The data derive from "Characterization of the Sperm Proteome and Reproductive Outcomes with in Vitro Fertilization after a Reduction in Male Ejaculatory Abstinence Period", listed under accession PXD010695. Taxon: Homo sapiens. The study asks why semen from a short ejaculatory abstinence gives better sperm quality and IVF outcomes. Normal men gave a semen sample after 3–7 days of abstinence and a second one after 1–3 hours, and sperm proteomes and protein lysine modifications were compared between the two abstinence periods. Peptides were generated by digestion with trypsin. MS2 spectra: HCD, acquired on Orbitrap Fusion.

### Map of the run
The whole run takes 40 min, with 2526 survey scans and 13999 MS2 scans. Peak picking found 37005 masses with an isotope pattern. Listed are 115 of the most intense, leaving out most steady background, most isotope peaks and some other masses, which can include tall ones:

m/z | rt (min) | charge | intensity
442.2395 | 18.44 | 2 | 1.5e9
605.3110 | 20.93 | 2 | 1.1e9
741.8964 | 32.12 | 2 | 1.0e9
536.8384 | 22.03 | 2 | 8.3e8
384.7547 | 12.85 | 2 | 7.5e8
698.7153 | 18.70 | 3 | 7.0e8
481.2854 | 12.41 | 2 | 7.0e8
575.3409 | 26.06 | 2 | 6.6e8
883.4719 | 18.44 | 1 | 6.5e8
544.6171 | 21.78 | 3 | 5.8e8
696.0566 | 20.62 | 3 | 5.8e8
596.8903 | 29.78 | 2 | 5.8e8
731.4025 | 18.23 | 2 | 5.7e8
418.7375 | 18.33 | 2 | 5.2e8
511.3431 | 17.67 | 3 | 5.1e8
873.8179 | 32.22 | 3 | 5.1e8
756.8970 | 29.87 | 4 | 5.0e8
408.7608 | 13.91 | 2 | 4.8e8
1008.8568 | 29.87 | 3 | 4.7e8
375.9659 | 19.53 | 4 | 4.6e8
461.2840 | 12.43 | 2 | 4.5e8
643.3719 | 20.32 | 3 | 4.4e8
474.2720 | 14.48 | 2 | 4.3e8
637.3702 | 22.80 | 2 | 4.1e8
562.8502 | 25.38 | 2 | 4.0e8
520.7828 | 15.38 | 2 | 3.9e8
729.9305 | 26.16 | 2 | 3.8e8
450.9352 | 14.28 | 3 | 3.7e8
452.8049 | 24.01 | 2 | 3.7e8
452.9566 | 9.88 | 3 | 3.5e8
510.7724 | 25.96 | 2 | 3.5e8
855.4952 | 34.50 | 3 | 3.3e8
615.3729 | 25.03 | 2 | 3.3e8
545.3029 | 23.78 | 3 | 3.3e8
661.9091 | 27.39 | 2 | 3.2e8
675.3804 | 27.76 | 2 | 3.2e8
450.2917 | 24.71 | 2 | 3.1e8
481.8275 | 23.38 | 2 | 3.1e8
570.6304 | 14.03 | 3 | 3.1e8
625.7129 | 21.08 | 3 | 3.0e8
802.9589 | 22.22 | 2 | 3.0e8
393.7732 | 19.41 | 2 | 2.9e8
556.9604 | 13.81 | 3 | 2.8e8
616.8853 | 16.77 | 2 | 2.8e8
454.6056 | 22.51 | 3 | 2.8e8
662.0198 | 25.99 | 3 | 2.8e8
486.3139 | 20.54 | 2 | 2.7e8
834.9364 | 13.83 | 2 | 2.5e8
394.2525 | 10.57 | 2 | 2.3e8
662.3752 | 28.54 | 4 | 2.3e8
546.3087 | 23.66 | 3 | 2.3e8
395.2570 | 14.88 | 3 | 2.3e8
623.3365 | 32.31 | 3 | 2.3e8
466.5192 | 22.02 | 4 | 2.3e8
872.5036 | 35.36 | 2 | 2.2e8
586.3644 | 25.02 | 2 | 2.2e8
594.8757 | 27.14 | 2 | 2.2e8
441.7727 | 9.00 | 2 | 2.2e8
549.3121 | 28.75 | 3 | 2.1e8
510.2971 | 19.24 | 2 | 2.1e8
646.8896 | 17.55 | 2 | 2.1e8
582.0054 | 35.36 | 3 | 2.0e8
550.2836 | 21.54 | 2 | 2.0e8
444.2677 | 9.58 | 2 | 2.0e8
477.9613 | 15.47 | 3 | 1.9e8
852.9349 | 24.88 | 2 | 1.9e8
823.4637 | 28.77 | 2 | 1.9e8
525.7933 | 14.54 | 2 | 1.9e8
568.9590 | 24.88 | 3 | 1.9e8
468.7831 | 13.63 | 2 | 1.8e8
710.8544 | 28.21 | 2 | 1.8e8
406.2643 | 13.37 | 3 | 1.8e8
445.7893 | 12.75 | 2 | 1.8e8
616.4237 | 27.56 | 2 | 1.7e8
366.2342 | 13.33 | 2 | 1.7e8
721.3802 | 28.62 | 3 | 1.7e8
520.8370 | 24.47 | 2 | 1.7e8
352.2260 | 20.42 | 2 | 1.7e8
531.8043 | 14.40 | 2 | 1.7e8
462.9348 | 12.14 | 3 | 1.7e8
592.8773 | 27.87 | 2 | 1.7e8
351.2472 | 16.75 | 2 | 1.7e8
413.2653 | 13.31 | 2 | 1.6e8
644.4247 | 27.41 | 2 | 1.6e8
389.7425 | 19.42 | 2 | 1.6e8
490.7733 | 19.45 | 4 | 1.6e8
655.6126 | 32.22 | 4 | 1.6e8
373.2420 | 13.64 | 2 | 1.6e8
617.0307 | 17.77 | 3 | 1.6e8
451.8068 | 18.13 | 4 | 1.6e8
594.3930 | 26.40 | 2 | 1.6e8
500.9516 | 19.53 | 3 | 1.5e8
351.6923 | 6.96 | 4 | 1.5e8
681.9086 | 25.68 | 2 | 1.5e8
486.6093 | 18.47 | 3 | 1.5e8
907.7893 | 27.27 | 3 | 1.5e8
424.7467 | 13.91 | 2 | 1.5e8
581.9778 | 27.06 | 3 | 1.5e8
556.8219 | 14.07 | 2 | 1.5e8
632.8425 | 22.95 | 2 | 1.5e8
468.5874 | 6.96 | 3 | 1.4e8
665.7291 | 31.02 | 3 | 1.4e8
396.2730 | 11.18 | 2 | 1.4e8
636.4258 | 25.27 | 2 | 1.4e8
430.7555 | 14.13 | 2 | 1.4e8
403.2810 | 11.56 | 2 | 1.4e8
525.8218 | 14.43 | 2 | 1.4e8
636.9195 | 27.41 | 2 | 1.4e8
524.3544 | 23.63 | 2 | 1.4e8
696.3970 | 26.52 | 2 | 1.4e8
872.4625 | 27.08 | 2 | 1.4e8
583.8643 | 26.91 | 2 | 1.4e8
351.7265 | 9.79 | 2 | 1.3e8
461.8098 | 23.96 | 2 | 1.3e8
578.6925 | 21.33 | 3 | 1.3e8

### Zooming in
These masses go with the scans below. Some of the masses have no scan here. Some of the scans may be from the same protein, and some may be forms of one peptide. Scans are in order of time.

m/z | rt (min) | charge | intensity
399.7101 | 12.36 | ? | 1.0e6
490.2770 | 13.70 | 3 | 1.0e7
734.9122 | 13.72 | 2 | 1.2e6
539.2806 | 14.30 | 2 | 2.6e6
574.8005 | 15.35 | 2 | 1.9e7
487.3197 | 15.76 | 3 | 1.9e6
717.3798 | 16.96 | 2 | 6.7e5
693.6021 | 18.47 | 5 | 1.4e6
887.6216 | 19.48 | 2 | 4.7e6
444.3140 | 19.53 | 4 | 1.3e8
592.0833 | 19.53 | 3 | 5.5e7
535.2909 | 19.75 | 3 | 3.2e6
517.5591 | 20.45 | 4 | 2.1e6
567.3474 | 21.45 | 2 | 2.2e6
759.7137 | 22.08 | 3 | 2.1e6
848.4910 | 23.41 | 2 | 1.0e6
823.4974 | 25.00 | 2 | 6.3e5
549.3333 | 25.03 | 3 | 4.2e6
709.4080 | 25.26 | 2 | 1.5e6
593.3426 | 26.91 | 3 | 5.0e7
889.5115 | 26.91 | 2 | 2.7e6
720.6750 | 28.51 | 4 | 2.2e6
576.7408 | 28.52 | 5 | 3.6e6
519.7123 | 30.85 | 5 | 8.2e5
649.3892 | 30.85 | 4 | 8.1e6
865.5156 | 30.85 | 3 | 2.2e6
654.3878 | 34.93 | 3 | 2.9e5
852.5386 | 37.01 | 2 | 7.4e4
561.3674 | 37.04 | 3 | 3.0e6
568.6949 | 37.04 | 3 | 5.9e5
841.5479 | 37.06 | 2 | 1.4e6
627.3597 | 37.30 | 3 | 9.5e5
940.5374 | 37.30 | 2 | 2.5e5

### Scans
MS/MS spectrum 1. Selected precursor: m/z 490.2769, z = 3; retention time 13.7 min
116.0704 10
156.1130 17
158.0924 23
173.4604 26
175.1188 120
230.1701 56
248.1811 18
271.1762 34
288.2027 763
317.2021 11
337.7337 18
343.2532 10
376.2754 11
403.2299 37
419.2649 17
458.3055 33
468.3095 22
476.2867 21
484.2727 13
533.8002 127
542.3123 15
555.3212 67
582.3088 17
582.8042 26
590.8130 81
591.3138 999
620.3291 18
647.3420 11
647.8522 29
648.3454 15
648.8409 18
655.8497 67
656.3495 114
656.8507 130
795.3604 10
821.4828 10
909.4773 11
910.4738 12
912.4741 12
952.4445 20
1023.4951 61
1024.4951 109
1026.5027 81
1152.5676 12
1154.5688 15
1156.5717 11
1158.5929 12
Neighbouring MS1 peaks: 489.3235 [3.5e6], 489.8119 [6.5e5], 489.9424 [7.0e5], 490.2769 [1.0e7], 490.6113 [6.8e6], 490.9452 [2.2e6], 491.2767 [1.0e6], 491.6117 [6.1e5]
Top hit: (tmt)-SK(tmt)YNDDIR (prob. 0.99)
Ion assignments: 158.0924 y(1)-NH3 | 175.1188 y(1) | 230.1701 intact tag | 271.1762 y(2)-NH3 | 288.2027 y(2) | 317.2021 b(1) | 337.7337 b(2)^2+ | 403.2299 y(3) | 419.2649 b(3)^2+ | 476.2867 b(4)^2+ | 484.2727 parent-H2O^3+ | 533.8002 b(5)^2+ | 582.3088 b(6)-H2O^2+ | 582.8042 b(6)-NH3^2+ | 591.3138 b(6)^2+ | 647.8522 b(7)^2+ | 795.3604 y(6)

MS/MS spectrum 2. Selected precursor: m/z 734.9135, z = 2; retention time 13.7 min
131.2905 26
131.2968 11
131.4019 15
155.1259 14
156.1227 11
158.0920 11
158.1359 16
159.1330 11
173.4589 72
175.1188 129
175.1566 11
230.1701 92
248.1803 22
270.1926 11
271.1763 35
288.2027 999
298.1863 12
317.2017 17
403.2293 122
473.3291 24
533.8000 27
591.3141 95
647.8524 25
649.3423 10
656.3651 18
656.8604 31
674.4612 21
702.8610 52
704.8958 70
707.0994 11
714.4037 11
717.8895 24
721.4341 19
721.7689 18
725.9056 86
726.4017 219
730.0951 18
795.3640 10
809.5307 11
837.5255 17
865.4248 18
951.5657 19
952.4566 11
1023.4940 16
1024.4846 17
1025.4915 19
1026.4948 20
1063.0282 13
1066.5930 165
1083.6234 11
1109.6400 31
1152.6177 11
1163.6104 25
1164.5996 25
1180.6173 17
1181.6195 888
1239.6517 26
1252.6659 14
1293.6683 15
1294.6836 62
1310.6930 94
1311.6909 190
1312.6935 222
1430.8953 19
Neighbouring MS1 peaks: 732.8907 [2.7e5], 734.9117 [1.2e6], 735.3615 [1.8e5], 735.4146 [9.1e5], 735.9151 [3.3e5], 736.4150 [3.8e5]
The same neutral mass as scan 1, in a different charge state and at about the same time. The peaks in common include that scan's b(1), b(5)^2+, b(6)^2+, b(7)^2+, y(1), y(2), y(3) and y(6).
Top hit: (tmt)-SK(tmt)YNDDIR (prob. 0.99)
Ion assignments: 158.0920 y(1)-NH3 | 175.1188 y(1) | 230.1701 intact tag | 270.1926 y(2)-H2O | 271.1763 y(2)-NH3 | 288.2027 y(2) | 317.2017 b(1) | 403.2293 y(3) | 533.8000 b(5)^2+ | 591.3141 b(6)^2+ | 647.8524 b(7)^2+ | 674.4612 b(2) | 725.9056 parent-H2O^2+ | 726.4017 parent-NH3^2+ | 795.3640 y(6) | 809.5307 a(3) | 837.5255 b(3) | 951.5657 b(4) | 1066.5930 b(5) | 1152.6177 y(7) | 1163.6104 b(6)-H2O | 1164.5996 b(6)-NH3 | 1181.6195 b(6)

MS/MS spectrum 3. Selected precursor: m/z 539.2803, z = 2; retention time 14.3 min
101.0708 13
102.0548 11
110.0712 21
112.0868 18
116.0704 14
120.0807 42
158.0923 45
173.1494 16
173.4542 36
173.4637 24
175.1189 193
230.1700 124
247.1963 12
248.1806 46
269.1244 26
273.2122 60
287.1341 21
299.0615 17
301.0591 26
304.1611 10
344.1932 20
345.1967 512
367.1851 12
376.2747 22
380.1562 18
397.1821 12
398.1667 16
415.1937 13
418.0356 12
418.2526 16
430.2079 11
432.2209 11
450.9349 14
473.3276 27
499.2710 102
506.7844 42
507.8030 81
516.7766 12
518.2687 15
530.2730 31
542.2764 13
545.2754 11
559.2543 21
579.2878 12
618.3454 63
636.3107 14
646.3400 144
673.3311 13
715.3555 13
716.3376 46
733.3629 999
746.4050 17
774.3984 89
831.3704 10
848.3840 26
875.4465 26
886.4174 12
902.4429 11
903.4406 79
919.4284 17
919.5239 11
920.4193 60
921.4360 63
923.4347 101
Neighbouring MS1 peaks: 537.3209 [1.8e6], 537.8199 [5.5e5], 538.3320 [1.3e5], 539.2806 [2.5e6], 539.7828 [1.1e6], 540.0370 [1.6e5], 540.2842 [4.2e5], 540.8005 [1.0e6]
Top hit: (tmt)-DPGFQER (prob. 0.99)
Ion assignments: 101.0708 imm. Q | 102.0548 imm. E | 112.0868 imm. R-NH3 | 120.0807 imm. F | 158.0923 y(1)-NH3 | 175.1189 y(1) | 230.1700 intact tag | 287.1341 y(2)-NH3 | 304.1611 y(2) | 345.1967 b(1) | 367.1851 y(6)^2+ | 415.1937 y(3)-NH3 | 430.2079 internal PGFQ | 432.2209 y(3) | 499.2710 b(3) | 530.2730 parent-H2O^2+ | 559.2543 internal PGFQE | 579.2878 y(4) | 618.3454 a(4) | 636.3107 y(5) | 646.3400 b(4) | 715.3555 y(6)-H2O | 716.3376 y(6)-NH3 | 733.3629 y(6) | 746.4050 a(5) | 774.3984 b(5) | 875.4465 a(6) | 886.4174 b(6)-NH3 | 903.4406 b(6)

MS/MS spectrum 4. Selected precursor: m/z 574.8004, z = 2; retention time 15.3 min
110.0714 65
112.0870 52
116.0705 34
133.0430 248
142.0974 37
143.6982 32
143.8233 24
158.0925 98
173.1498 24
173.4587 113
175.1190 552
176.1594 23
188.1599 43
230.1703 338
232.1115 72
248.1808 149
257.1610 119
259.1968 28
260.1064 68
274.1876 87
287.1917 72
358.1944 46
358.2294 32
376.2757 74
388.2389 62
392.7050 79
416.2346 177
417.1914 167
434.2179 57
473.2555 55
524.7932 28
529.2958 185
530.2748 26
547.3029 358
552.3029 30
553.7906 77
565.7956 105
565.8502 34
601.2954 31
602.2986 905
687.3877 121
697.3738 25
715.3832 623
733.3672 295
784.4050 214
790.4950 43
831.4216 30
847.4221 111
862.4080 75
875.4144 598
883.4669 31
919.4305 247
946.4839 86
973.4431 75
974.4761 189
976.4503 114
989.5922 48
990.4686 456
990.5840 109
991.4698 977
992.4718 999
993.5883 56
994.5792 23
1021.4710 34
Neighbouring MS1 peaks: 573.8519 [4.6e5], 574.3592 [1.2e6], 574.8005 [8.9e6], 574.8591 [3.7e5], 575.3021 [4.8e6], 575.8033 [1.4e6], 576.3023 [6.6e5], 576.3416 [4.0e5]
Top hit: (tmt)-GEGEIC(cam)VR (prob. 0.99)
Ion assignments: 112.0870 imm. R-NH3 | 133.0430 imm. C(cam) | 158.0925 y(1)-NH3 | 175.1190 y(1) | 230.1703 intact tag | 232.1115 internal C(cam)V-CO | 257.1610 y(2)-NH3 | 259.1968 a(1) | 260.1064 internal C(cam)V | 274.1876 y(2) | 287.1917 b(1) | 388.2389 a(2) | 416.2346 b(2) | 417.1914 y(3)-NH3 | 434.2179 y(3) | 473.2555 b(3) | 529.2958 y(4)-H2O | 530.2748 y(4)-NH3 | 547.3029 y(4) | 565.7956 parent-H2O^2+ | 602.2986 b(4) | 687.3877 a(5) | 697.3738 b(5)-H2O | 715.3832 b(5) | 733.3672 y(6) | 847.4221 a(6) | 862.4080 y(7) | 875.4144 b(6) | 946.4839 a(7) | 974.4761 b(7)

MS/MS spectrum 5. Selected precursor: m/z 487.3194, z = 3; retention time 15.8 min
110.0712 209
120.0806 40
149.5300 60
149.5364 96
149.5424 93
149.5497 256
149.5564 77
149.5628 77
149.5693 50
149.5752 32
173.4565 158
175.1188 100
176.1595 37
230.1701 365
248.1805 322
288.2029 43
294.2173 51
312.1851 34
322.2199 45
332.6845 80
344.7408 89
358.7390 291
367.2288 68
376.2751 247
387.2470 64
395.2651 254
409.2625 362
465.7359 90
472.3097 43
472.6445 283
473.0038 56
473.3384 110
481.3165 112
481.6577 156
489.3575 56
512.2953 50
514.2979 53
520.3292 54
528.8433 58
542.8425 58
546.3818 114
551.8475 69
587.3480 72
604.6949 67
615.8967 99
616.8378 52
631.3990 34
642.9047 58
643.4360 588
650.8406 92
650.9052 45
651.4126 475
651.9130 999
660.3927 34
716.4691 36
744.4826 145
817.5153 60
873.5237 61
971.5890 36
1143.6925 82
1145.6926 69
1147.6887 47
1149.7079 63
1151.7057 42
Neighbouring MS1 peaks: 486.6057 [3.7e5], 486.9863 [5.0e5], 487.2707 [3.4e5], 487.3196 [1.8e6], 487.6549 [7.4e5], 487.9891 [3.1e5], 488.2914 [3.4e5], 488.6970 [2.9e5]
Top hit: (tmt)-K(tmt)ETPGLK(tmt) (prob. 0.99)
Ion assignments: 230.1701 intact tag | 294.2173 b(1)^2+ | 322.2199 y(4)^2+ | 358.7390 b(2)^2+ | 376.2751 y(1) | 409.2625 b(3)^2+ | 481.3165 parent-H2O^3+ | 489.3575 y(2) | 542.8425 b(6)^2+ | 546.3818 y(3) | 643.4360 y(4) | 716.4691 b(2) | 744.4826 y(5) | 817.5153 b(3) | 873.5237 y(6) | 971.5890 b(5)

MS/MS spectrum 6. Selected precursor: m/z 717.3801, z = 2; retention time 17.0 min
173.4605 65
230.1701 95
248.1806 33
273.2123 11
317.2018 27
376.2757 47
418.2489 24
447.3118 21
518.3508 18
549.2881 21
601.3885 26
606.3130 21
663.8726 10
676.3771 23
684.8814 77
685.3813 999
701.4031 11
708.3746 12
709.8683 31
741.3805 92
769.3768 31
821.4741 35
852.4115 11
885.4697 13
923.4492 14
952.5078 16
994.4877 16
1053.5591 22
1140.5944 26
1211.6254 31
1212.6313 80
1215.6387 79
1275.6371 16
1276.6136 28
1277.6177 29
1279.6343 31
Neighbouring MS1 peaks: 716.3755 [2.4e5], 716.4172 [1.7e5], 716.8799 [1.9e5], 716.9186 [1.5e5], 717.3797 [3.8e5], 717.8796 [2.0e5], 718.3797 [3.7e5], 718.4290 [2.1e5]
Top hit: (tmt)-STMGYM(ox)AAK(tmt) (prob. 0.90)
Ion assignments: 230.1701 intact tag | 317.2018 b(1) | 376.2757 y(1) | 418.2489 b(2) | 447.3118 y(2) | 518.3508 y(3) | 549.2881 b(3) | 601.3885 y(4)-CH4SO | 606.3130 b(4) | 685.3813 parent-CH4SO^2+ | 708.3746 parent-H2O^2+ | 741.3805 a(5) | 769.3768 b(5) | 821.4741 y(6)-CH4SO | 852.4115 b(6)-CH4SO | 885.4697 y(6) | 923.4492 b(7)-CH4SO | 952.5078 y(7)-CH4SO | 994.4877 b(8)-CH4SO | 1053.5591 y(8)-CH4SO

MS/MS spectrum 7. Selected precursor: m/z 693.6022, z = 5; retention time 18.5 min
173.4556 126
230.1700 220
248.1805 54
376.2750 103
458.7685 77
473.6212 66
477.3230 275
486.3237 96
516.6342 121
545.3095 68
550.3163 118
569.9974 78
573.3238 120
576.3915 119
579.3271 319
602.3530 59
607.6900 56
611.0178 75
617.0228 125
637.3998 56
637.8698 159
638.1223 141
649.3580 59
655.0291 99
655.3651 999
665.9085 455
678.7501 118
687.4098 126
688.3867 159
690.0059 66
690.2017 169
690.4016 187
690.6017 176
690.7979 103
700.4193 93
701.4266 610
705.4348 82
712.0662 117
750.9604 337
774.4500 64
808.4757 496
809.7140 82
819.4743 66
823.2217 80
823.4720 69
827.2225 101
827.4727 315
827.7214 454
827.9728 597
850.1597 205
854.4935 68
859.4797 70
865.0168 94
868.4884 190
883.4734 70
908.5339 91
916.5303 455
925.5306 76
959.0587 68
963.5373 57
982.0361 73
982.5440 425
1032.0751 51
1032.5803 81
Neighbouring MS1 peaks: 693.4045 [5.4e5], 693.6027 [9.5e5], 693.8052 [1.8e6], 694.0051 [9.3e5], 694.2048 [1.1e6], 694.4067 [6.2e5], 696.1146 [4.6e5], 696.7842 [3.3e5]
Top hit: (tmt)-K(tmt)ESK(tmt)EEETSIDVAGK(tmt)PNEVTK(tmt) (prob. 0.99)
Ion assignments: 230.1700 intact tag | 376.2750 y(1) | 458.7685 y(6)^2+ | 473.6212 b(6)^3+ | 477.3230 y(2) | 486.3237 internal AGK(tmt) | 516.6342 b(7)^3+ | 550.3163 b(8)^3+ | 576.3915 y(3) | 579.3271 b(9)^3+ | 617.0228 b(10)^3+ | 637.3998 y(7)^2+ | 655.3651 b(11)^3+ | 665.9085 y(8)^2+ | 688.3867 b(12)^3+ | 690.0059 parent-H2O^5+ | 690.2017 parent-NH3^5+ | 690.4016 parent-NH3^5+ iso1 | 690.6017 parent-NH3^5+ iso2 | 690.7979 parent-NH3^5+ iso3 | 701.4266 y(9)^2+ | 705.4348 y(4) | 712.0662 b(13)^3+ | 750.9604 y(10)^2+ | 774.4500 b(7)^2+ | 808.4757 y(11)^2+ | 819.4743 y(5) | 850.1597 b(15)^3+ | 859.4797 b(9)-H2O^2+ | 865.0168 y(12)^2+ | 868.4884 b(9)^2+ | 908.5339 y(13)^2+ | 916.5303 y(6) | 959.0587 y(14)^2+ | 963.5373 b(18)^3+ | 982.5440 b(11)^2+ | 1032.0751 b(12)^2+ | 1032.5803 b(12)^2+ iso1

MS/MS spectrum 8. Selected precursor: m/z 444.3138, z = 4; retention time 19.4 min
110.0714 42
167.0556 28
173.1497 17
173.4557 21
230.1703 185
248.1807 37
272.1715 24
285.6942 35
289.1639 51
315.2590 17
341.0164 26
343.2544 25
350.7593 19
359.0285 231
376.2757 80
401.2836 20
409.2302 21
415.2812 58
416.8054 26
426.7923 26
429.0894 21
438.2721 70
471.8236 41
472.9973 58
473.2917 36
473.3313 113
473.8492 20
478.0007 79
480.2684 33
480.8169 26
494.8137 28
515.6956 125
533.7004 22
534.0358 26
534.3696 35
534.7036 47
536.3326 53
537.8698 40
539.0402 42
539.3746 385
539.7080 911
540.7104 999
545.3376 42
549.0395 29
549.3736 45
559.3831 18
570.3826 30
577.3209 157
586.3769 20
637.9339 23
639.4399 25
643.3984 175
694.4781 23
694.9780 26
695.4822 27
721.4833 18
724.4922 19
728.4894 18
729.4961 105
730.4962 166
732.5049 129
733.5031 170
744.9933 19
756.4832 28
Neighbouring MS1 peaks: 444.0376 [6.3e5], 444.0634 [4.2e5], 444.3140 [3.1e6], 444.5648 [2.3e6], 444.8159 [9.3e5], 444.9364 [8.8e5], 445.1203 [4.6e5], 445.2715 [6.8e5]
Top hit: (tmt)-IK(tmt)EIVK(tmt)K(tmt) (prob. 0.85)
Ion assignments: 230.1703 intact tag | 315.2590 a(1) | 343.2544 b(1) | 350.7593 b(2)^2+ | 376.2757 y(1) | 415.2812 b(3)^2+ | 416.8054 y(3)^2+ | 471.8236 b(4)^2+ | 478.0007 y(6)^3+ | 537.8698 y(5)^2+

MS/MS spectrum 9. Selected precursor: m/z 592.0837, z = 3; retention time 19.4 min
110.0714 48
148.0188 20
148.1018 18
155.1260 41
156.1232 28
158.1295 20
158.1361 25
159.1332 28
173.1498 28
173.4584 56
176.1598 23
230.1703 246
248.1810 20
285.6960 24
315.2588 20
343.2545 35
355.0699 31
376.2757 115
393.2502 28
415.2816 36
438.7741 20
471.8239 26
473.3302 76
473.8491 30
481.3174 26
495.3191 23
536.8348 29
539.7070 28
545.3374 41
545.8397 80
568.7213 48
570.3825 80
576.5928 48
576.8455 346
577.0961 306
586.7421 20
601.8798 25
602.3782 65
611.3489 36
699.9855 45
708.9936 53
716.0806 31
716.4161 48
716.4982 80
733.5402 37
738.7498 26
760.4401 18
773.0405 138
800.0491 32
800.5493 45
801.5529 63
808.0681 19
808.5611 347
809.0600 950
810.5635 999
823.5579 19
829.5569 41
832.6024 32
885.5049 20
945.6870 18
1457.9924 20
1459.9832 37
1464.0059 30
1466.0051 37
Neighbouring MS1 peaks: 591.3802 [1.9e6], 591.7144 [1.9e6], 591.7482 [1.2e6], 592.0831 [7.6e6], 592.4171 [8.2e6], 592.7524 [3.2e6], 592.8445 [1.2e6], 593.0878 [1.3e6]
Same neutral mass as scan 8, in a different charge state and at about the same time. Shared peaks include scan 8's b(1), b(3)^2+, b(4)^2+ and y(1).
Top hit: (tmt)-IK(tmt)EIVK(tmt)K(tmt) (prob. 0.90)
Ion assignments: 230.1703 intact tag | 315.2588 a(1) | 343.2545 b(1) | 376.2757 y(1) | 415.2816 b(3)^2+ | 471.8239 b(4)^2+ | 699.9855 b(6)^2+ | 716.4982 y(6)^2+ | 733.5402 y(2) | 829.5569 b(3) | 832.6024 y(3) | 945.6870 y(4)

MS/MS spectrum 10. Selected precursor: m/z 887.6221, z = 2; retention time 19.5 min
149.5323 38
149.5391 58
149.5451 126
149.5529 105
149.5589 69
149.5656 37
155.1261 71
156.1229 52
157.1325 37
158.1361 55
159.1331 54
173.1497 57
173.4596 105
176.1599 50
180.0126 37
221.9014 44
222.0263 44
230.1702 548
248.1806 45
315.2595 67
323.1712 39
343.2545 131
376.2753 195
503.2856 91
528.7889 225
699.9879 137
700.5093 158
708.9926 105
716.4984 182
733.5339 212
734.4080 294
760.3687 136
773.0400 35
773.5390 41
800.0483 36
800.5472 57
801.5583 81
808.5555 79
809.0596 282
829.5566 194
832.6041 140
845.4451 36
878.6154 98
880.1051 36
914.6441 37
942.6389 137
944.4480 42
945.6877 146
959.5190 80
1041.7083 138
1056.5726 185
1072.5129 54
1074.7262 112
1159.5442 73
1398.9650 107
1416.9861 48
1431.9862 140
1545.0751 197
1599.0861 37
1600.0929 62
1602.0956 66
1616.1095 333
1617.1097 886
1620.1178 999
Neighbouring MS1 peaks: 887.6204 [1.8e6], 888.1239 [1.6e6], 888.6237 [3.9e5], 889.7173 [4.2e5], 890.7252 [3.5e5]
The same neutral mass as scan 9, in a different charge state and at about the same time. The peaks in common include that scan's b(1), b(3), b(6)^2+, y(1), y(2), y(3), y(4) and y(6)^2+.
Top hit: (tmt)-IK(tmt)EIVK(tmt)K(tmt) (prob. 0.98)
Ion assignments: 230.1702 intact tag | 315.2595 a(1) | 343.2545 b(1) | 376.2753 y(1) | 699.9879 b(6)^2+ | 700.5093 b(2) | 716.4984 y(6)^2+ | 733.5339 y(2) | 801.5583 a(3) | 829.5566 b(3) | 832.6041 y(3) | 878.6154 parent-H2O^2+ | 914.6441 a(4) | 942.6389 b(4) | 945.6877 y(4) | 1041.7083 b(5) | 1074.7262 y(5) | 1398.9650 b(6) | 1431.9862 y(6)

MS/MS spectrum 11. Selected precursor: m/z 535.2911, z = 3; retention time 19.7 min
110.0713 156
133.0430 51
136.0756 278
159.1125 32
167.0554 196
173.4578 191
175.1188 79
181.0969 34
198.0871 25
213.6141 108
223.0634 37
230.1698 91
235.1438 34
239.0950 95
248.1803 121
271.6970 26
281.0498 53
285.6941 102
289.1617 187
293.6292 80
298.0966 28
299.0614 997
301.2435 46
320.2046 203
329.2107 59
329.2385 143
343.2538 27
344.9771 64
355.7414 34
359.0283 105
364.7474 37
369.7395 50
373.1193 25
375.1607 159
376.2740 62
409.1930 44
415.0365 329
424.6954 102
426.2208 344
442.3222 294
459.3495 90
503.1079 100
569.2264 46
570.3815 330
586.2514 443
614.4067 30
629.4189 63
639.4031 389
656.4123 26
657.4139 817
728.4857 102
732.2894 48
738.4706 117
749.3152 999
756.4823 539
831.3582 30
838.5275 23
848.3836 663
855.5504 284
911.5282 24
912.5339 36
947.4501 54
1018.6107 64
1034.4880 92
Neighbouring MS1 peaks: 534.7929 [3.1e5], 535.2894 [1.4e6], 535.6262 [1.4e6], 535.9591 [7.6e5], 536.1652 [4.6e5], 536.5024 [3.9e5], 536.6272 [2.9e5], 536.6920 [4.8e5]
Top hit: (tmt)-VIQSVVYC(cam)HGGR (prob. 0.99)
Ion assignments: 110.0713 imm. H | 133.0430 imm. C(cam) | 136.0756 imm. Y | 175.1188 y(1) | 213.6141 y(4)^2+ | 230.1698 intact tag | 289.1617 y(3) | 293.6292 y(5)^2+ | 298.0966 internal C(cam)H | 301.2435 a(1) | 329.2385 b(1) | 375.1607 y(6)^2+ | 409.1930 y(4)-NH3 | 424.6954 y(7)^2+ | 426.2208 y(4) | 442.3222 b(2) | 569.2264 y(5)-NH3 | 570.3815 b(3) | 586.2514 y(5) | 629.4189 a(4) | 639.4031 b(4)-H2O | 657.4139 b(4) | 728.4857 a(5) | 732.2894 y(6)-NH3 | 738.4706 b(5)-H2O | 749.3152 y(6) | 756.4823 b(5) | 831.3582 y(7)-NH3 | 838.5275 b(6)-NH3 | 848.3836 y(7) | 855.5504 b(6) | 947.4501 y(8) | 1018.6107 b(7) | 1034.4880 y(9)

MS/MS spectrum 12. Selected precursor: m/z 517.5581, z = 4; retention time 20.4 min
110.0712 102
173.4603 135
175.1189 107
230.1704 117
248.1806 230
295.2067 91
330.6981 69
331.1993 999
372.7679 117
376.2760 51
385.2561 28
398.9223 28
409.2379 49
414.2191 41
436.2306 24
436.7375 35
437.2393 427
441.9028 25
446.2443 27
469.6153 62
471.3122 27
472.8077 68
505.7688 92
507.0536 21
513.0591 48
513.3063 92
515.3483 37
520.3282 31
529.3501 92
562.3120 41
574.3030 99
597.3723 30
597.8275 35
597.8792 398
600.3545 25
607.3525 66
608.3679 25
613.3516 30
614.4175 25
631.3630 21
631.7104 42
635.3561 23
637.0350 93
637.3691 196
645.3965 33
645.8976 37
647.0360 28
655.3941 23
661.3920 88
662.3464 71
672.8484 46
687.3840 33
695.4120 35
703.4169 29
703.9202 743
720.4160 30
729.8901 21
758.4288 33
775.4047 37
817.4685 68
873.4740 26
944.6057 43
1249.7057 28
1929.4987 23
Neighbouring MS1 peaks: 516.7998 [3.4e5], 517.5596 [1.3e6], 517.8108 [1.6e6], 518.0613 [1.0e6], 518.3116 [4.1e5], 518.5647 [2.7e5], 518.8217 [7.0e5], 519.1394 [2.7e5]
Top hit: (tmt)-ESLTDPSK(tmt)LDSGK(tmt) as its M+3 isotope (prob. 0.35)
Ion assignments: 230.1704 intact tag | 376.2760 y(1) | 446.2443 b(2) | 520.3282 y(3) | 635.3561 y(4) | 645.3965 y(8)^2+ | 645.8976 y(8)^2+ iso1 | 775.4047 b(5)

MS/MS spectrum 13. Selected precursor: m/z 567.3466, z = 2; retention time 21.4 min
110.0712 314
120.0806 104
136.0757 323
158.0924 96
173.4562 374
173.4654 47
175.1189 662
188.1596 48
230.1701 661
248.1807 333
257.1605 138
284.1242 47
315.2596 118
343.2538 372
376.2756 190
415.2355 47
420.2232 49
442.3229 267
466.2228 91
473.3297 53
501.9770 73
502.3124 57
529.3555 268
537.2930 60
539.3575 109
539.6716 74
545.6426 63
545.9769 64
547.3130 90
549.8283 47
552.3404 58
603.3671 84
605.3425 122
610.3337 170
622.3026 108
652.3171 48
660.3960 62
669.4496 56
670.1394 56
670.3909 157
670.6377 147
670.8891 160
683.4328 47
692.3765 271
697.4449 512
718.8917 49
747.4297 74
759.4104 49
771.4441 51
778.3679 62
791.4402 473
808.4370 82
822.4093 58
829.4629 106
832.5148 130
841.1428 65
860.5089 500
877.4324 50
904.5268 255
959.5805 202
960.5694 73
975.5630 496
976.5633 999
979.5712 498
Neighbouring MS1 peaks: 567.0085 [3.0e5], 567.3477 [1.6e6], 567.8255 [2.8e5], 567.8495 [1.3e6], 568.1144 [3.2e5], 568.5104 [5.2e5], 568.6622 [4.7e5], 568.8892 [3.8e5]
Top hit: (tmt)-LVSPAYVR (prob. 0.99)
Ion assignments: 136.0757 imm. Y | 158.0924 y(1)-NH3 | 175.1189 y(1) | 230.1701 intact tag | 257.1605 y(2)-NH3 | 315.2596 a(1) | 343.2538 b(1) | 420.2232 y(3)-NH3 | 442.3229 b(2) | 529.3555 b(3) | 605.3425 y(5) | 669.4496 a(5) | 692.3765 y(6) | 697.4449 b(5) | 791.4402 y(7) | 832.5148 a(6) | 860.5089 b(6) | 959.5805 b(7)

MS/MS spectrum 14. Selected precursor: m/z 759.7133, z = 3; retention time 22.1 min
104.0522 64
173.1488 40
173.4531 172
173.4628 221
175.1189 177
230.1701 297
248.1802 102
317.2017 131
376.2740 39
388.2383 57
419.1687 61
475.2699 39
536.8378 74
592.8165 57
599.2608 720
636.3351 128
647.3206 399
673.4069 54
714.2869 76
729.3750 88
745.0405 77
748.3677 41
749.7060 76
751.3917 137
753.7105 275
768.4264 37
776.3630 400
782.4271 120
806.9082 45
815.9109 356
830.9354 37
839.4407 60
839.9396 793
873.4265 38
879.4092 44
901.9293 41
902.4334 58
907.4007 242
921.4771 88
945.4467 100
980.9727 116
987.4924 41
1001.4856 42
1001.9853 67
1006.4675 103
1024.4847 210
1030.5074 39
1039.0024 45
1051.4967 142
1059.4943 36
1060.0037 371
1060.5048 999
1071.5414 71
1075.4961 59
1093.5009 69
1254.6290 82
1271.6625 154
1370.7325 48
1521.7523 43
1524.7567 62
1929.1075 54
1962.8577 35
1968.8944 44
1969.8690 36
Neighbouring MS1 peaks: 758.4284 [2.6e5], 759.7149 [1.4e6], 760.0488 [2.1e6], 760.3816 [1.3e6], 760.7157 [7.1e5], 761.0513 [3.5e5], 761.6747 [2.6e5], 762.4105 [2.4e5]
Top hit: (tmt)-SASGDEMVSLK(tmt)DYC(cam)TR (prob. 0.99)
Ion assignments: 104.0522 imm. M | 175.1189 y(1) | 230.1701 intact tag | 317.2017 b(1) | 388.2383 b(2) | 419.1687 y(3)-NH3 | 475.2699 b(3) | 592.8165 y(7)^2+ | 599.2608 y(4) | 636.3351 y(8)^2+ | 647.3206 b(5) | 673.4069 internal SLK(tmt)D | 714.2869 y(5) | 748.3677 a(6) | 751.3917 y(10)^2+ | 753.7105 parent-H2O^3+ | 776.3630 b(6) | 782.4271 b(11)^2+ | 806.9082 y(11)-H2O^2+ | 815.9109 y(11)^2+ | 830.9354 b(12)-H2O^2+ | 839.9396 b(12)^2+ | 873.4265 y(12)^2+ | 879.4092 a(7) | 901.9293 y(13)^2+ | 902.4334 y(13)^2+ iso1 | 907.4007 b(7) | 921.4771 b(13)^2+ | 945.4467 y(14)^2+ | 980.9727 y(15)^2+ | 1001.4856 b(14)^2+ | 1001.9853 b(14)^2+ iso1 | 1006.4675 b(8) | 1071.5414 y(6) | 1075.4961 b(9)-H2O | 1093.5009 b(9) | 1254.6290 y(8)-NH3 | 1271.6625 y(8) | 1370.7325 y(9)

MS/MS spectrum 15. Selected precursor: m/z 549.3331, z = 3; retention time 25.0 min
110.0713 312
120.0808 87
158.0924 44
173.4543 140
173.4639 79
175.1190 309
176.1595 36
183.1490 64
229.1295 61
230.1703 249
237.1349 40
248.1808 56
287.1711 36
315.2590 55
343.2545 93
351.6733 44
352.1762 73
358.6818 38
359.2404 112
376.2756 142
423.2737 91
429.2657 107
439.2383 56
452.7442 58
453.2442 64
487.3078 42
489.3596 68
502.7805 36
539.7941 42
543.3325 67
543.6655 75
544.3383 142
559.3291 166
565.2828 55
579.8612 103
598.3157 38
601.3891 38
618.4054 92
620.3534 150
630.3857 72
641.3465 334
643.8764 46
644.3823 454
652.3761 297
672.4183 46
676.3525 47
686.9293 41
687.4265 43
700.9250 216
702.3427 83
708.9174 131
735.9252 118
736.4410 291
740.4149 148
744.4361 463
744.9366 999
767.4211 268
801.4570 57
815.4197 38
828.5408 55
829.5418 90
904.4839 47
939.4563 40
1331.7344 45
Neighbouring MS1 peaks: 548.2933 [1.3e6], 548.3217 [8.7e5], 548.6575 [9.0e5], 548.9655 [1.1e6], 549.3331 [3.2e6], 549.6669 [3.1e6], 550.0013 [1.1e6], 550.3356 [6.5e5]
Top hit: (tmt)-ISEIEK(tmt)EIAR (prob. 0.99)
Ion assignments: 158.0924 y(1)-NH3 | 175.1190 y(1) | 229.1295 y(2)-NH3 | 230.1703 intact tag | 315.2590 a(1) | 343.2545 b(1) | 359.2404 y(3) | 423.2737 y(5)^2+ | 543.3325 parent-H2O^3+ | 543.6655 parent-H2O^3+ iso1 | 544.3383 y(7)^2+ | 559.3291 b(3) | 579.8612 b(6)^2+ | 644.3823 b(7)^2+ | 652.3761 y(9)^2+ | 672.4183 b(4) | 700.9250 b(8)^2+ | 736.4410 b(9)^2+ | 801.4570 b(5)
Probably mixed in: (tmt)-AQPDVHFFQGLR (3+), giving 429.2657 b(2) | 620.3534 y(5) | 641.3465 b(4) | 740.4149 b(5) | 767.4211 y(6) | 904.4839 y(7)

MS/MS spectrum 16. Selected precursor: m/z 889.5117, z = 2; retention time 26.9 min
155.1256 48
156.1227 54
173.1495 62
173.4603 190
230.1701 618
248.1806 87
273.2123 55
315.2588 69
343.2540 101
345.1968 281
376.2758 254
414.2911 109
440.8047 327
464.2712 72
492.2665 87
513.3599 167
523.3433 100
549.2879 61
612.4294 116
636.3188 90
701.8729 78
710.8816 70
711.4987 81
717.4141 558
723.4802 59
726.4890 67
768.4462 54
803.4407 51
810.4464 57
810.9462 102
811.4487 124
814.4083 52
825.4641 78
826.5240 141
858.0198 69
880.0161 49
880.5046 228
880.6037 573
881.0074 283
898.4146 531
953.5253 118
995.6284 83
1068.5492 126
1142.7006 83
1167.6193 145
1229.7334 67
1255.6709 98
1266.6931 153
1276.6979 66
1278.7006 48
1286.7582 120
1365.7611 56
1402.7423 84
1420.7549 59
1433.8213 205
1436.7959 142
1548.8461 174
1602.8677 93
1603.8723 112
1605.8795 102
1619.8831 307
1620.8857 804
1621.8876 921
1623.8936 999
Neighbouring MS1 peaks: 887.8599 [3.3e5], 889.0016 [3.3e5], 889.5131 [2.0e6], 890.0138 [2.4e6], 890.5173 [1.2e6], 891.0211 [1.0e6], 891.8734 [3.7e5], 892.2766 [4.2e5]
Top hit: (tmt)-DFGSFDK(tmt)FK(tmt) (prob. 0.99)
Ion assignments: 230.1701 intact tag | 345.1968 b(1) | 376.2758 y(1) | 464.2712 a(2) | 492.2665 b(2) | 523.3433 y(2) | 549.2879 b(3) | 636.3188 b(4) | 701.8729 b(8)^2+ | 717.4141 y(8)^2+ | 880.5046 parent-H2O^2+ | 880.6037 y(3) | 881.0074 parent-H2O^2+ iso1 | 898.4146 b(6) | 995.6284 y(4) | 1142.7006 y(5) | 1229.7334 y(6) | 1255.6709 b(7) | 1286.7582 y(7) | 1402.7423 b(8) | 1433.8213 y(8)

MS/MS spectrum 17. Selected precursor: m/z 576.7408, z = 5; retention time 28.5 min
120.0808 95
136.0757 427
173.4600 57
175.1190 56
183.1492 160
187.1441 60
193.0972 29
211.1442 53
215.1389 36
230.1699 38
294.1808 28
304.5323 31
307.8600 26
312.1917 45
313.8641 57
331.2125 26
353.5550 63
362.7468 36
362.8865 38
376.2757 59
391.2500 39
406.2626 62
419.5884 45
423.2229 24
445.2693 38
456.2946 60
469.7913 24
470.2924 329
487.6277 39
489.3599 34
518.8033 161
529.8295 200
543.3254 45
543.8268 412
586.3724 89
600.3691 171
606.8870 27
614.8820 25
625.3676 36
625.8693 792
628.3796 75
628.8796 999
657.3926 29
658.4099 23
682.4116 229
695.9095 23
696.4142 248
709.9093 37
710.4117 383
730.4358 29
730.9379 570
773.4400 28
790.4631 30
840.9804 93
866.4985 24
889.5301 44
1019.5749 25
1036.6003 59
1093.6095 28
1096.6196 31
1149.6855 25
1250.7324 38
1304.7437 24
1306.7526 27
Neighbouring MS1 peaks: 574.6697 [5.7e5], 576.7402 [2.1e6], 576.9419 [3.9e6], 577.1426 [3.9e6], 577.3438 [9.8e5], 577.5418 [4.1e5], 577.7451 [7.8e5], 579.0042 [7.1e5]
Top hit: (tmt)-K(tmt)HSQFIGYPITLFVEK(tmt)ER (prob. 0.99)
Ion assignments: 120.0808 imm. F | 136.0757 imm. Y | 175.1190 y(1) | 183.1492 internal PI-CO | 187.1441 internal IT-CO | 211.1442 internal PI | 215.1389 internal IT | 230.1699 intact tag | 294.1808 internal PIT-H2O | 312.1917 internal PIT | 313.8641 b(4)^3+ | 331.2125 y(3)^2+ | 362.7468 b(2)^2+ | 362.8865 b(5)^3+ | 406.2626 b(3)^2+ | 419.5884 b(7)^3+ | 445.2693 y(5)^2+ | 470.2924 b(4)^2+ | 487.6277 y(10)^3+ | 518.8033 y(6)^2+ | 543.8268 b(5)^2+ | 586.3724 internal VEK(tmt) | 600.3691 b(6)^2+ | 625.8693 y(8)^2+ | 628.8796 b(7)^2+ | 682.4116 y(9)^2+ | 710.4117 b(8)^2+ | 730.9379 y(10)^2+ | 773.4400 y(4)-NH3 | 790.4631 y(4) | 840.9804 y(12)^2+ | 889.5301 y(5) | 1019.5749 y(6)-NH3 | 1036.6003 y(6) | 1149.6855 y(7) | 1250.7324 y(8)

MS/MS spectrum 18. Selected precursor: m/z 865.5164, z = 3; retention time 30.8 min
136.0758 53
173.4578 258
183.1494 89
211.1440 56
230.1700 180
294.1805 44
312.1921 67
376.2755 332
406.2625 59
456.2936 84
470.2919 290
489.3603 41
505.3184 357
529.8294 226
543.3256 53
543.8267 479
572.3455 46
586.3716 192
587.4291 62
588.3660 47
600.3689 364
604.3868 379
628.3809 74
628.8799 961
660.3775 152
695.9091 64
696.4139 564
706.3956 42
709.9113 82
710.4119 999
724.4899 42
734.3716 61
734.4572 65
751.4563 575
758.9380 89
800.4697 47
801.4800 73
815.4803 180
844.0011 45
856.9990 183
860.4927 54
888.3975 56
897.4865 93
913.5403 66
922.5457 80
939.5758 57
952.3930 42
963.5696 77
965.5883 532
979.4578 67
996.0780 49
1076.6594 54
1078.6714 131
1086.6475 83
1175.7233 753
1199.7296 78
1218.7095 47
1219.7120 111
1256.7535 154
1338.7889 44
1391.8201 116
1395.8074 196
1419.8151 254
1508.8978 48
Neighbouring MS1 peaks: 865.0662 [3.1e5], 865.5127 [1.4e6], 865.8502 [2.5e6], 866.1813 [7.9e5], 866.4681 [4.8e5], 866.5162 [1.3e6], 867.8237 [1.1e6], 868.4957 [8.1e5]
Relative to scan 17, the neutral mass is about 285.14 Da lighter. The peaks in common include that scan's b(3)^2+, b(4)^2+, b(5)^2+, b(6)^2+, b(7)^2+ and b(8)^2+. Shifted by that mass, divided by the ion's charge: that scan's y(4) to 505.3184 (y(2) here), y(5) to 604.3868 (y(3) here), y(6) to 751.4563 (y(4) here), y(8) to 965.5883 (y(6) here), y(10)^2+ to 588.3660 (y(8)^2+ here).
Top hit: (tmt)-K(tmt)HSQFIGYPITLFVEK(tmt) (prob. 0.99)
Ion assignments: 136.0758 imm. Y | 183.1494 internal PI-CO | 211.1440 internal PI | 230.1700 intact tag | 294.1805 y(3)-NH3^2+ | 312.1921 internal PIT | 376.2755 y(1) | 406.2625 b(3)^2+ | 470.2919 b(4)^2+ | 505.3184 y(2) | 543.8267 b(5)^2+ | 572.3455 internal PITLF | 586.3716 y(3)-H2O | 587.4291 b(1) | 588.3660 y(8)^2+ | 600.3689 b(6)^2+ | 604.3868 y(3) | 628.8799 b(7)^2+ | 710.4119 b(8)^2+ | 724.4899 b(2) | 751.4563 y(4) | 758.9380 b(9)^2+ | 815.4803 b(10)^2+ | 856.9990 b(11)-H2O^2+ | 913.5403 b(12)-H2O^2+ | 922.5457 b(12)^2+ | 939.5758 b(4) | 965.5883 y(6) | 996.0780 b(13)^2+ | 1078.6714 y(7) | 1086.6475 b(5) | 1175.7233 y(8) | 1199.7296 b(6) | 1256.7535 b(7) | 1338.7889 y(9) | 1391.8201 a(8) | 1395.8074 y(10) | 1419.8151 b(8) | 1508.8978 y(11)

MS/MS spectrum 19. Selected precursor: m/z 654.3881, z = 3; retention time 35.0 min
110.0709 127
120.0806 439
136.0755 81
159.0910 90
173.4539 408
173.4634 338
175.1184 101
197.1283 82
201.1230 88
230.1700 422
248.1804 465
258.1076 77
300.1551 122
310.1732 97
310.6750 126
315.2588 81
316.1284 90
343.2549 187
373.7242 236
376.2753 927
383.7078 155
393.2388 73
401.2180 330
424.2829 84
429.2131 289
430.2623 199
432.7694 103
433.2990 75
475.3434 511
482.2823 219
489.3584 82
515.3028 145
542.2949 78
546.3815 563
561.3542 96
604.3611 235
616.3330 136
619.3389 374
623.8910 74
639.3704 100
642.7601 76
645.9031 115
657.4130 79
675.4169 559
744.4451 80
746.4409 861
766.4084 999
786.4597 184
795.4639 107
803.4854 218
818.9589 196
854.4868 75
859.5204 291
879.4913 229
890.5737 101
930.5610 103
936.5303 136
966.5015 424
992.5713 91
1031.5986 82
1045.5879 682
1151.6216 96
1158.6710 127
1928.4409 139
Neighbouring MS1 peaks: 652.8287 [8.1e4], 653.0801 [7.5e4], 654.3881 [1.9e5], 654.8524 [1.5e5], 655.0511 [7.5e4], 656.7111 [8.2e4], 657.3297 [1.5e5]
Top hit: (tmt)-QFVAALADLQEAVK(tmt) (prob. 0.99)
Ion assignments: 120.0806 imm. F | 230.1700 intact tag | 258.1076 internal QE | 300.1551 internal LAD | 376.2753 y(1) | 393.2388 y(5)-H2O^2+ | 475.3434 y(2) | 546.3815 y(3) | 604.3611 b(3) | 657.4130 y(4)-H2O | 675.4169 y(4) | 746.4409 b(5) | 786.4597 y(5)-NH3 | 803.4854 y(5) | 859.5204 b(6) | 930.5610 b(7) | 1031.5986 y(7) | 1045.5879 b(8) | 1158.6710 b(9)

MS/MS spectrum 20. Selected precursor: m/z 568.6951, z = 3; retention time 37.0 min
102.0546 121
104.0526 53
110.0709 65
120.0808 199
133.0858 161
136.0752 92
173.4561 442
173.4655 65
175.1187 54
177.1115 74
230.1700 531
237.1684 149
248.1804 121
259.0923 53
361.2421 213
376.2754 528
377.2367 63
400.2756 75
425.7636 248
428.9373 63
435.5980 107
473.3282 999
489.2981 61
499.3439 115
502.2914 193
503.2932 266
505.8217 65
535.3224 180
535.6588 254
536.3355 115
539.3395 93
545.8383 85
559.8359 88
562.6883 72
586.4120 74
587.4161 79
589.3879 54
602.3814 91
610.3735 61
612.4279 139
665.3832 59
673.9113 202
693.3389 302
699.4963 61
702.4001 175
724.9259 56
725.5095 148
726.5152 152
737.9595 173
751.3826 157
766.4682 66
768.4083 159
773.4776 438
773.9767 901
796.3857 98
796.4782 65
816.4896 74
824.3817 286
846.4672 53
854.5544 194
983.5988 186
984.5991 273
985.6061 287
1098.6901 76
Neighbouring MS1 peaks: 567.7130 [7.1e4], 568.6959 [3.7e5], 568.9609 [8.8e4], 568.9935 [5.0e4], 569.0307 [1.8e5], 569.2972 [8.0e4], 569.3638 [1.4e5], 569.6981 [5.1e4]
Top hit: (tmt)-GIVLLEELLPK(tmt), carrying a sodium ion in place of a proton (+21.982 Da) at an undetermined site (prob. 0.90)
Ion assignments: 102.0546 imm. E | 230.1700 intact tag | 237.1684 y(2)^2+ | 376.2754 y(1) | 400.2756 b(2) | 425.7636 y(5)^2+ | 473.3282 y(2) | 499.3439 b(3) | 562.6883 parent-H2O^3+ | 586.4120 y(3) | 612.4279 b(4) | 699.4963 y(4) | 725.5095 b(5) | 854.5544 b(6)

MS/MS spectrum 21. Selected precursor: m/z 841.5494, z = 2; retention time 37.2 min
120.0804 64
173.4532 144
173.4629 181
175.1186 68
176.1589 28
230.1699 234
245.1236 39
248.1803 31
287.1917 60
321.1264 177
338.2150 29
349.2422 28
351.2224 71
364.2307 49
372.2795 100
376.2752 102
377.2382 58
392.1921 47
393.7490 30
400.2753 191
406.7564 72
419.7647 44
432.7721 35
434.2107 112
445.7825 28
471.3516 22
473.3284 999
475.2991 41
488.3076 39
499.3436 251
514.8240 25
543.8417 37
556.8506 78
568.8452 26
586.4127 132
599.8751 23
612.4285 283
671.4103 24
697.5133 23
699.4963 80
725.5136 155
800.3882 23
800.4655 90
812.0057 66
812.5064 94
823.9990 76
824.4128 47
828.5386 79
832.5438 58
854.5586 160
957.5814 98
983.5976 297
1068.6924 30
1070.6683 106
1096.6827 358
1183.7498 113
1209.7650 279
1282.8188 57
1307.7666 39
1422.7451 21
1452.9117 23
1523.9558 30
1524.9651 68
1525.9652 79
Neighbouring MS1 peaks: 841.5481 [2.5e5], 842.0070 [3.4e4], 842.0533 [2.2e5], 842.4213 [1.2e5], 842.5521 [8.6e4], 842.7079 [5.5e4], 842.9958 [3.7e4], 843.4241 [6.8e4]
Against scan 20, the neutral mass is about 21.98 Da lighter. Recurring here: scan 20's b(3), b(4), b(5), b(6), y(1), y(2), y(3) and y(4).
Top hit: (tmt)-GIVLLEELLPK(tmt) (prob. 0.99)
Ion assignments: 230.1699 intact tag | 287.1917 b(1) | 372.2795 a(2) | 376.2752 y(1) | 400.2753 b(2) | 471.3516 a(3) | 473.3284 y(2) | 499.3436 b(3) | 586.4127 y(3) | 612.4285 b(4) | 697.5133 a(5) | 699.4963 y(4) | 725.5136 b(5) | 828.5386 y(5) | 832.5438 parent-H2O^2+ | 854.5586 b(6) | 957.5814 y(6) | 983.5976 b(7) | 1068.6924 a(8) | 1070.6683 y(7) | 1096.6827 b(8) | 1183.7498 y(8) | 1209.7650 b(9) | 1282.8188 y(9)

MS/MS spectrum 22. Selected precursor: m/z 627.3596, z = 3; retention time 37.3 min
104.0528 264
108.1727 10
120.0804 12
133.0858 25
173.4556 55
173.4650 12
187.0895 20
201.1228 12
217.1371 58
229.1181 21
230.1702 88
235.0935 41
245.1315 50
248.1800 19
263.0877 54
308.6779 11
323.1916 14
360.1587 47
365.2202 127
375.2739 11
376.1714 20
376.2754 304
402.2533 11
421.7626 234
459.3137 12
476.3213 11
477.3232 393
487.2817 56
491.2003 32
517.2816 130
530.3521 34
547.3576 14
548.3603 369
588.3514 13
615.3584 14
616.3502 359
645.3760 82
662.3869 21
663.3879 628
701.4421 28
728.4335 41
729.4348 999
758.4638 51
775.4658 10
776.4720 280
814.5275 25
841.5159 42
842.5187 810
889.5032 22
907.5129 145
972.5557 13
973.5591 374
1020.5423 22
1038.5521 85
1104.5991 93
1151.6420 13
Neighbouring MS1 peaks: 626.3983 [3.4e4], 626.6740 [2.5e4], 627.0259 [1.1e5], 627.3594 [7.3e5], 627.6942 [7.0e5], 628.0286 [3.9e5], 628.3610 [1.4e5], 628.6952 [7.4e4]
Top hit: (tmt)-TADVIIMMLDATK(tmt) (prob. 0.99)
Ion assignments: 104.0528 imm. M | 201.1228 internal LD-CO | 217.1371 internal IM-CO | 229.1181 internal LD | 230.1702 intact tag | 235.0935 internal MM-CO | 245.1315 internal IM | 263.0877 internal MM | 323.1916 y(4)-H2O^2+ | 360.1587 internal MLD | 376.1714 internal IMM | 376.2754 y(1) | 402.2533 b(2) | 459.3137 y(2)-H2O | 477.3232 y(2) | 491.2003 internal MMLD | 517.2816 b(3) | 530.3521 y(3)-H2O | 548.3603 y(3) | 588.3514 a(4) | 616.3502 b(4) | 645.3760 y(4)-H2O | 663.3879 y(4) | 701.4421 a(5) | 729.4348 b(5) | 758.4638 y(5)-H2O | 776.4720 y(5) | 814.5275 a(6) | 842.5187 b(6) | 889.5032 y(6)-H2O | 907.5129 y(6) | 973.5591 b(7) | 1020.5423 y(7)-H2O | 1038.5521 y(7) | 1104.5991 b(8) | 1151.6420 y(8)

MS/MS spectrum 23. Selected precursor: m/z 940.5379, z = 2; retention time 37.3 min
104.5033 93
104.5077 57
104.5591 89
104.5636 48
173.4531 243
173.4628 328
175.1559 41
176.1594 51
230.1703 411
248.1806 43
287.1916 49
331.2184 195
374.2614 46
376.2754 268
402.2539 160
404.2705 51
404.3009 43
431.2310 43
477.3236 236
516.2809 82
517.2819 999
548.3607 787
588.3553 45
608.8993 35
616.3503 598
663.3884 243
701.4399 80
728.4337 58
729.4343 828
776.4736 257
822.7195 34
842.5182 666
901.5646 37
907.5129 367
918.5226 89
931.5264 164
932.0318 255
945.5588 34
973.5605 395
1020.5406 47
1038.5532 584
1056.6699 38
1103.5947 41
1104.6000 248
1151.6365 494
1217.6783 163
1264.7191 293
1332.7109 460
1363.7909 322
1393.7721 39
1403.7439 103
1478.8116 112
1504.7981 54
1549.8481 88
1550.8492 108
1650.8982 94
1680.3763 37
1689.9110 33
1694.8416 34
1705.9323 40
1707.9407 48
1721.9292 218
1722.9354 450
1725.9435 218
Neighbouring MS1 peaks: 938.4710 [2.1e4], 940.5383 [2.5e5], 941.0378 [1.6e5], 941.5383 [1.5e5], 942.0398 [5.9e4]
The same neutral mass as scan 22, in a different charge state and at about the same time. The peaks in common include that scan's y(1), y(2), y(3), y(4), y(5), y(6), y(7) and y(8).
Top hit: (tmt)-TADVIIMMLDATK(tmt) (prob. 0.99)
Ion assignments: 230.1703 intact tag | 331.2184 b(1) | 374.2614 a(2) | 376.2754 y(1) | 402.2539 b(2) | 477.3236 y(2) | 517.2819 b(3) | 548.3607 y(3) | 588.3553 a(4) | 616.3503 b(4) | 663.3884 y(4) | 701.4399 a(5) | 729.4343 b(5) | 776.4736 y(5) | 842.5182 b(6) | 907.5129 y(6) | 931.5264 parent-H2O^2+ | 932.0318 parent-H2O^2+ iso1 | 945.5588 a(7) | 973.5605 b(7) | 1020.5406 y(7)-H2O | 1038.5532 y(7) | 1104.6000 b(8) | 1151.6365 y(8) | 1217.6783 b(9) | 1264.7191 y(9) | 1332.7109 b(10) | 1363.7909 y(10) | 1403.7439 b(11) | 1478.8116 y(11) | 1504.7981 b(12) | 1549.8481 y(12) | 1550.8492 y(12) iso1

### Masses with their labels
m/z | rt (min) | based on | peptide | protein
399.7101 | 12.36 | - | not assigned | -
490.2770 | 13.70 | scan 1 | (tmt)-SK(tmt)YNDDIR | FIS1
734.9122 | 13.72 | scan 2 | (tmt)-SK(tmt)YNDDIR | FIS1
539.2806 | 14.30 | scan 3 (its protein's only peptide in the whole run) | (tmt)-DPGFQER | DPP7 (rests on one peptide)
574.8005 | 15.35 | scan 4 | (tmt)-GEGEIC(cam)VR | ACSL6
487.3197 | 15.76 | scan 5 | (tmt)-K(tmt)ETPGLK(tmt) | ACSL6
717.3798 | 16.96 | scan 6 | (tmt)-STMGYM(ox)AAK(tmt) | HSP90AA1
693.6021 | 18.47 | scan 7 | (tmt)-K(tmt)ESK(tmt)EEETSIDVAGK(tmt)PNEVTK(tmt) | SLC16A1
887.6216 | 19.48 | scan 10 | (tmt)-IK(tmt)EIVK(tmt)K(tmt) | HSP90AA1 (or a close relative)
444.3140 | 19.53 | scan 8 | (tmt)-IK(tmt)EIVK(tmt)K(tmt) | HSP90AA1 (or a close relative)
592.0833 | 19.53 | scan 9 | (tmt)-IK(tmt)EIVK(tmt)K(tmt) | HSP90AA1 (or a close relative)
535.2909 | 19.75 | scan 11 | (tmt)-VIQSVVYC(cam)HGGR | ACSL6
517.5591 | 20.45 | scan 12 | (tmt)-ESLTDPSK(tmt)LDSGK(tmt) as its M+3 isotope (only a guess) | HSP90AA1 (or a close relative), if the peptide is right
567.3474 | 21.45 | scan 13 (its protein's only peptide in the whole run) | (tmt)-LVSPAYVR | SEPSECS (rests on one peptide)
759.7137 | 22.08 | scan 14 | (tmt)-SASGDEMVSLK(tmt)DYC(cam)TR | HSP90AA1
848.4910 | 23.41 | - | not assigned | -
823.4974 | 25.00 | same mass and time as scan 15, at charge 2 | (tmt)-ISEIEK(tmt)EIAR | DRG2
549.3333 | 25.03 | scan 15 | (tmt)-ISEIEK(tmt)EIAR | DRG2
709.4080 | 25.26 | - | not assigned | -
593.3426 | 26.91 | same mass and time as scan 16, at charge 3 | (tmt)-DFGSFDK(tmt)FK(tmt) | SOD2
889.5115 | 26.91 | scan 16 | (tmt)-DFGSFDK(tmt)FK(tmt) | SOD2
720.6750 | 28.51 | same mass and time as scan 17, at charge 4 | (tmt)-K(tmt)HSQFIGYPITLFVEK(tmt)ER | HSP90AA1
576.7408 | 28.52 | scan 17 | (tmt)-K(tmt)HSQFIGYPITLFVEK(tmt)ER | HSP90AA1
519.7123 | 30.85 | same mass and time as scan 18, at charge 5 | (tmt)-K(tmt)HSQFIGYPITLFVEK(tmt) | HSP90AA1 (or a close relative)
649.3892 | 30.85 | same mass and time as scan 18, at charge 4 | (tmt)-K(tmt)HSQFIGYPITLFVEK(tmt) | HSP90AA1 (or a close relative)
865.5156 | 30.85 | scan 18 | (tmt)-K(tmt)HSQFIGYPITLFVEK(tmt) | HSP90AA1 (or a close relative)
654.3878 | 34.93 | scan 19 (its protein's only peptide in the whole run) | (tmt)-QFVAALADLQEAVK(tmt) | TANC1 (rests on one peptide)
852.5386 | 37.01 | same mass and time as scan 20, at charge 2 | (tmt)-GIVLLEELLPK(tmt) + a sodium ion in place of a proton (+21.982 Da) (site open) | FIS1
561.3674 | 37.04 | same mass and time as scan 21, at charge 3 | (tmt)-GIVLLEELLPK(tmt) | FIS1
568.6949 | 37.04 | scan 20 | (tmt)-GIVLLEELLPK(tmt), carrying a sodium ion in place of a proton (+21.982 Da) at an undetermined site | FIS1
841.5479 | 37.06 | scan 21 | (tmt)-GIVLLEELLPK(tmt) | FIS1
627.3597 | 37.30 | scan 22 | (tmt)-TADVIIMMLDATK(tmt) | DRG2
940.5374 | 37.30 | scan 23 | (tmt)-TADVIIMMLDATK(tmt) | DRG2

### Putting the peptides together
- Scans 1, 2, 20 and 21: 2 peptides of Mitochondrial fission 1 protein (FIS1, Q9Y3D6). These scans cover residues 45-52 and 54-64 of its 152 residues.
- Scans 4, 5 and 11: 3 peptides of Long-chain-fatty-acid--CoA ligase 6 (ACSL6, Q9UKU0). These scans cover residues 216-222, 329-340 and 504-511 of its 697 residues.
- Scans 6, 8, 9, 10, 14, 17 and 18: 5 peptides of Heat shock protein HSP 90-alpha (HSP90AA1, P07900). These scans cover residues 203-226, 468-483 and 623-631 of its 732 residues. 2 of the peptides could also come from a close relative. Scan 12 may belong here too.
- Scans 15, 22 and 23: 2 peptides of Developmentally-regulated GTP-binding protein 2 (DRG2, P55039). These scans cover residues 7-16 and 139-151 of its 364 residues.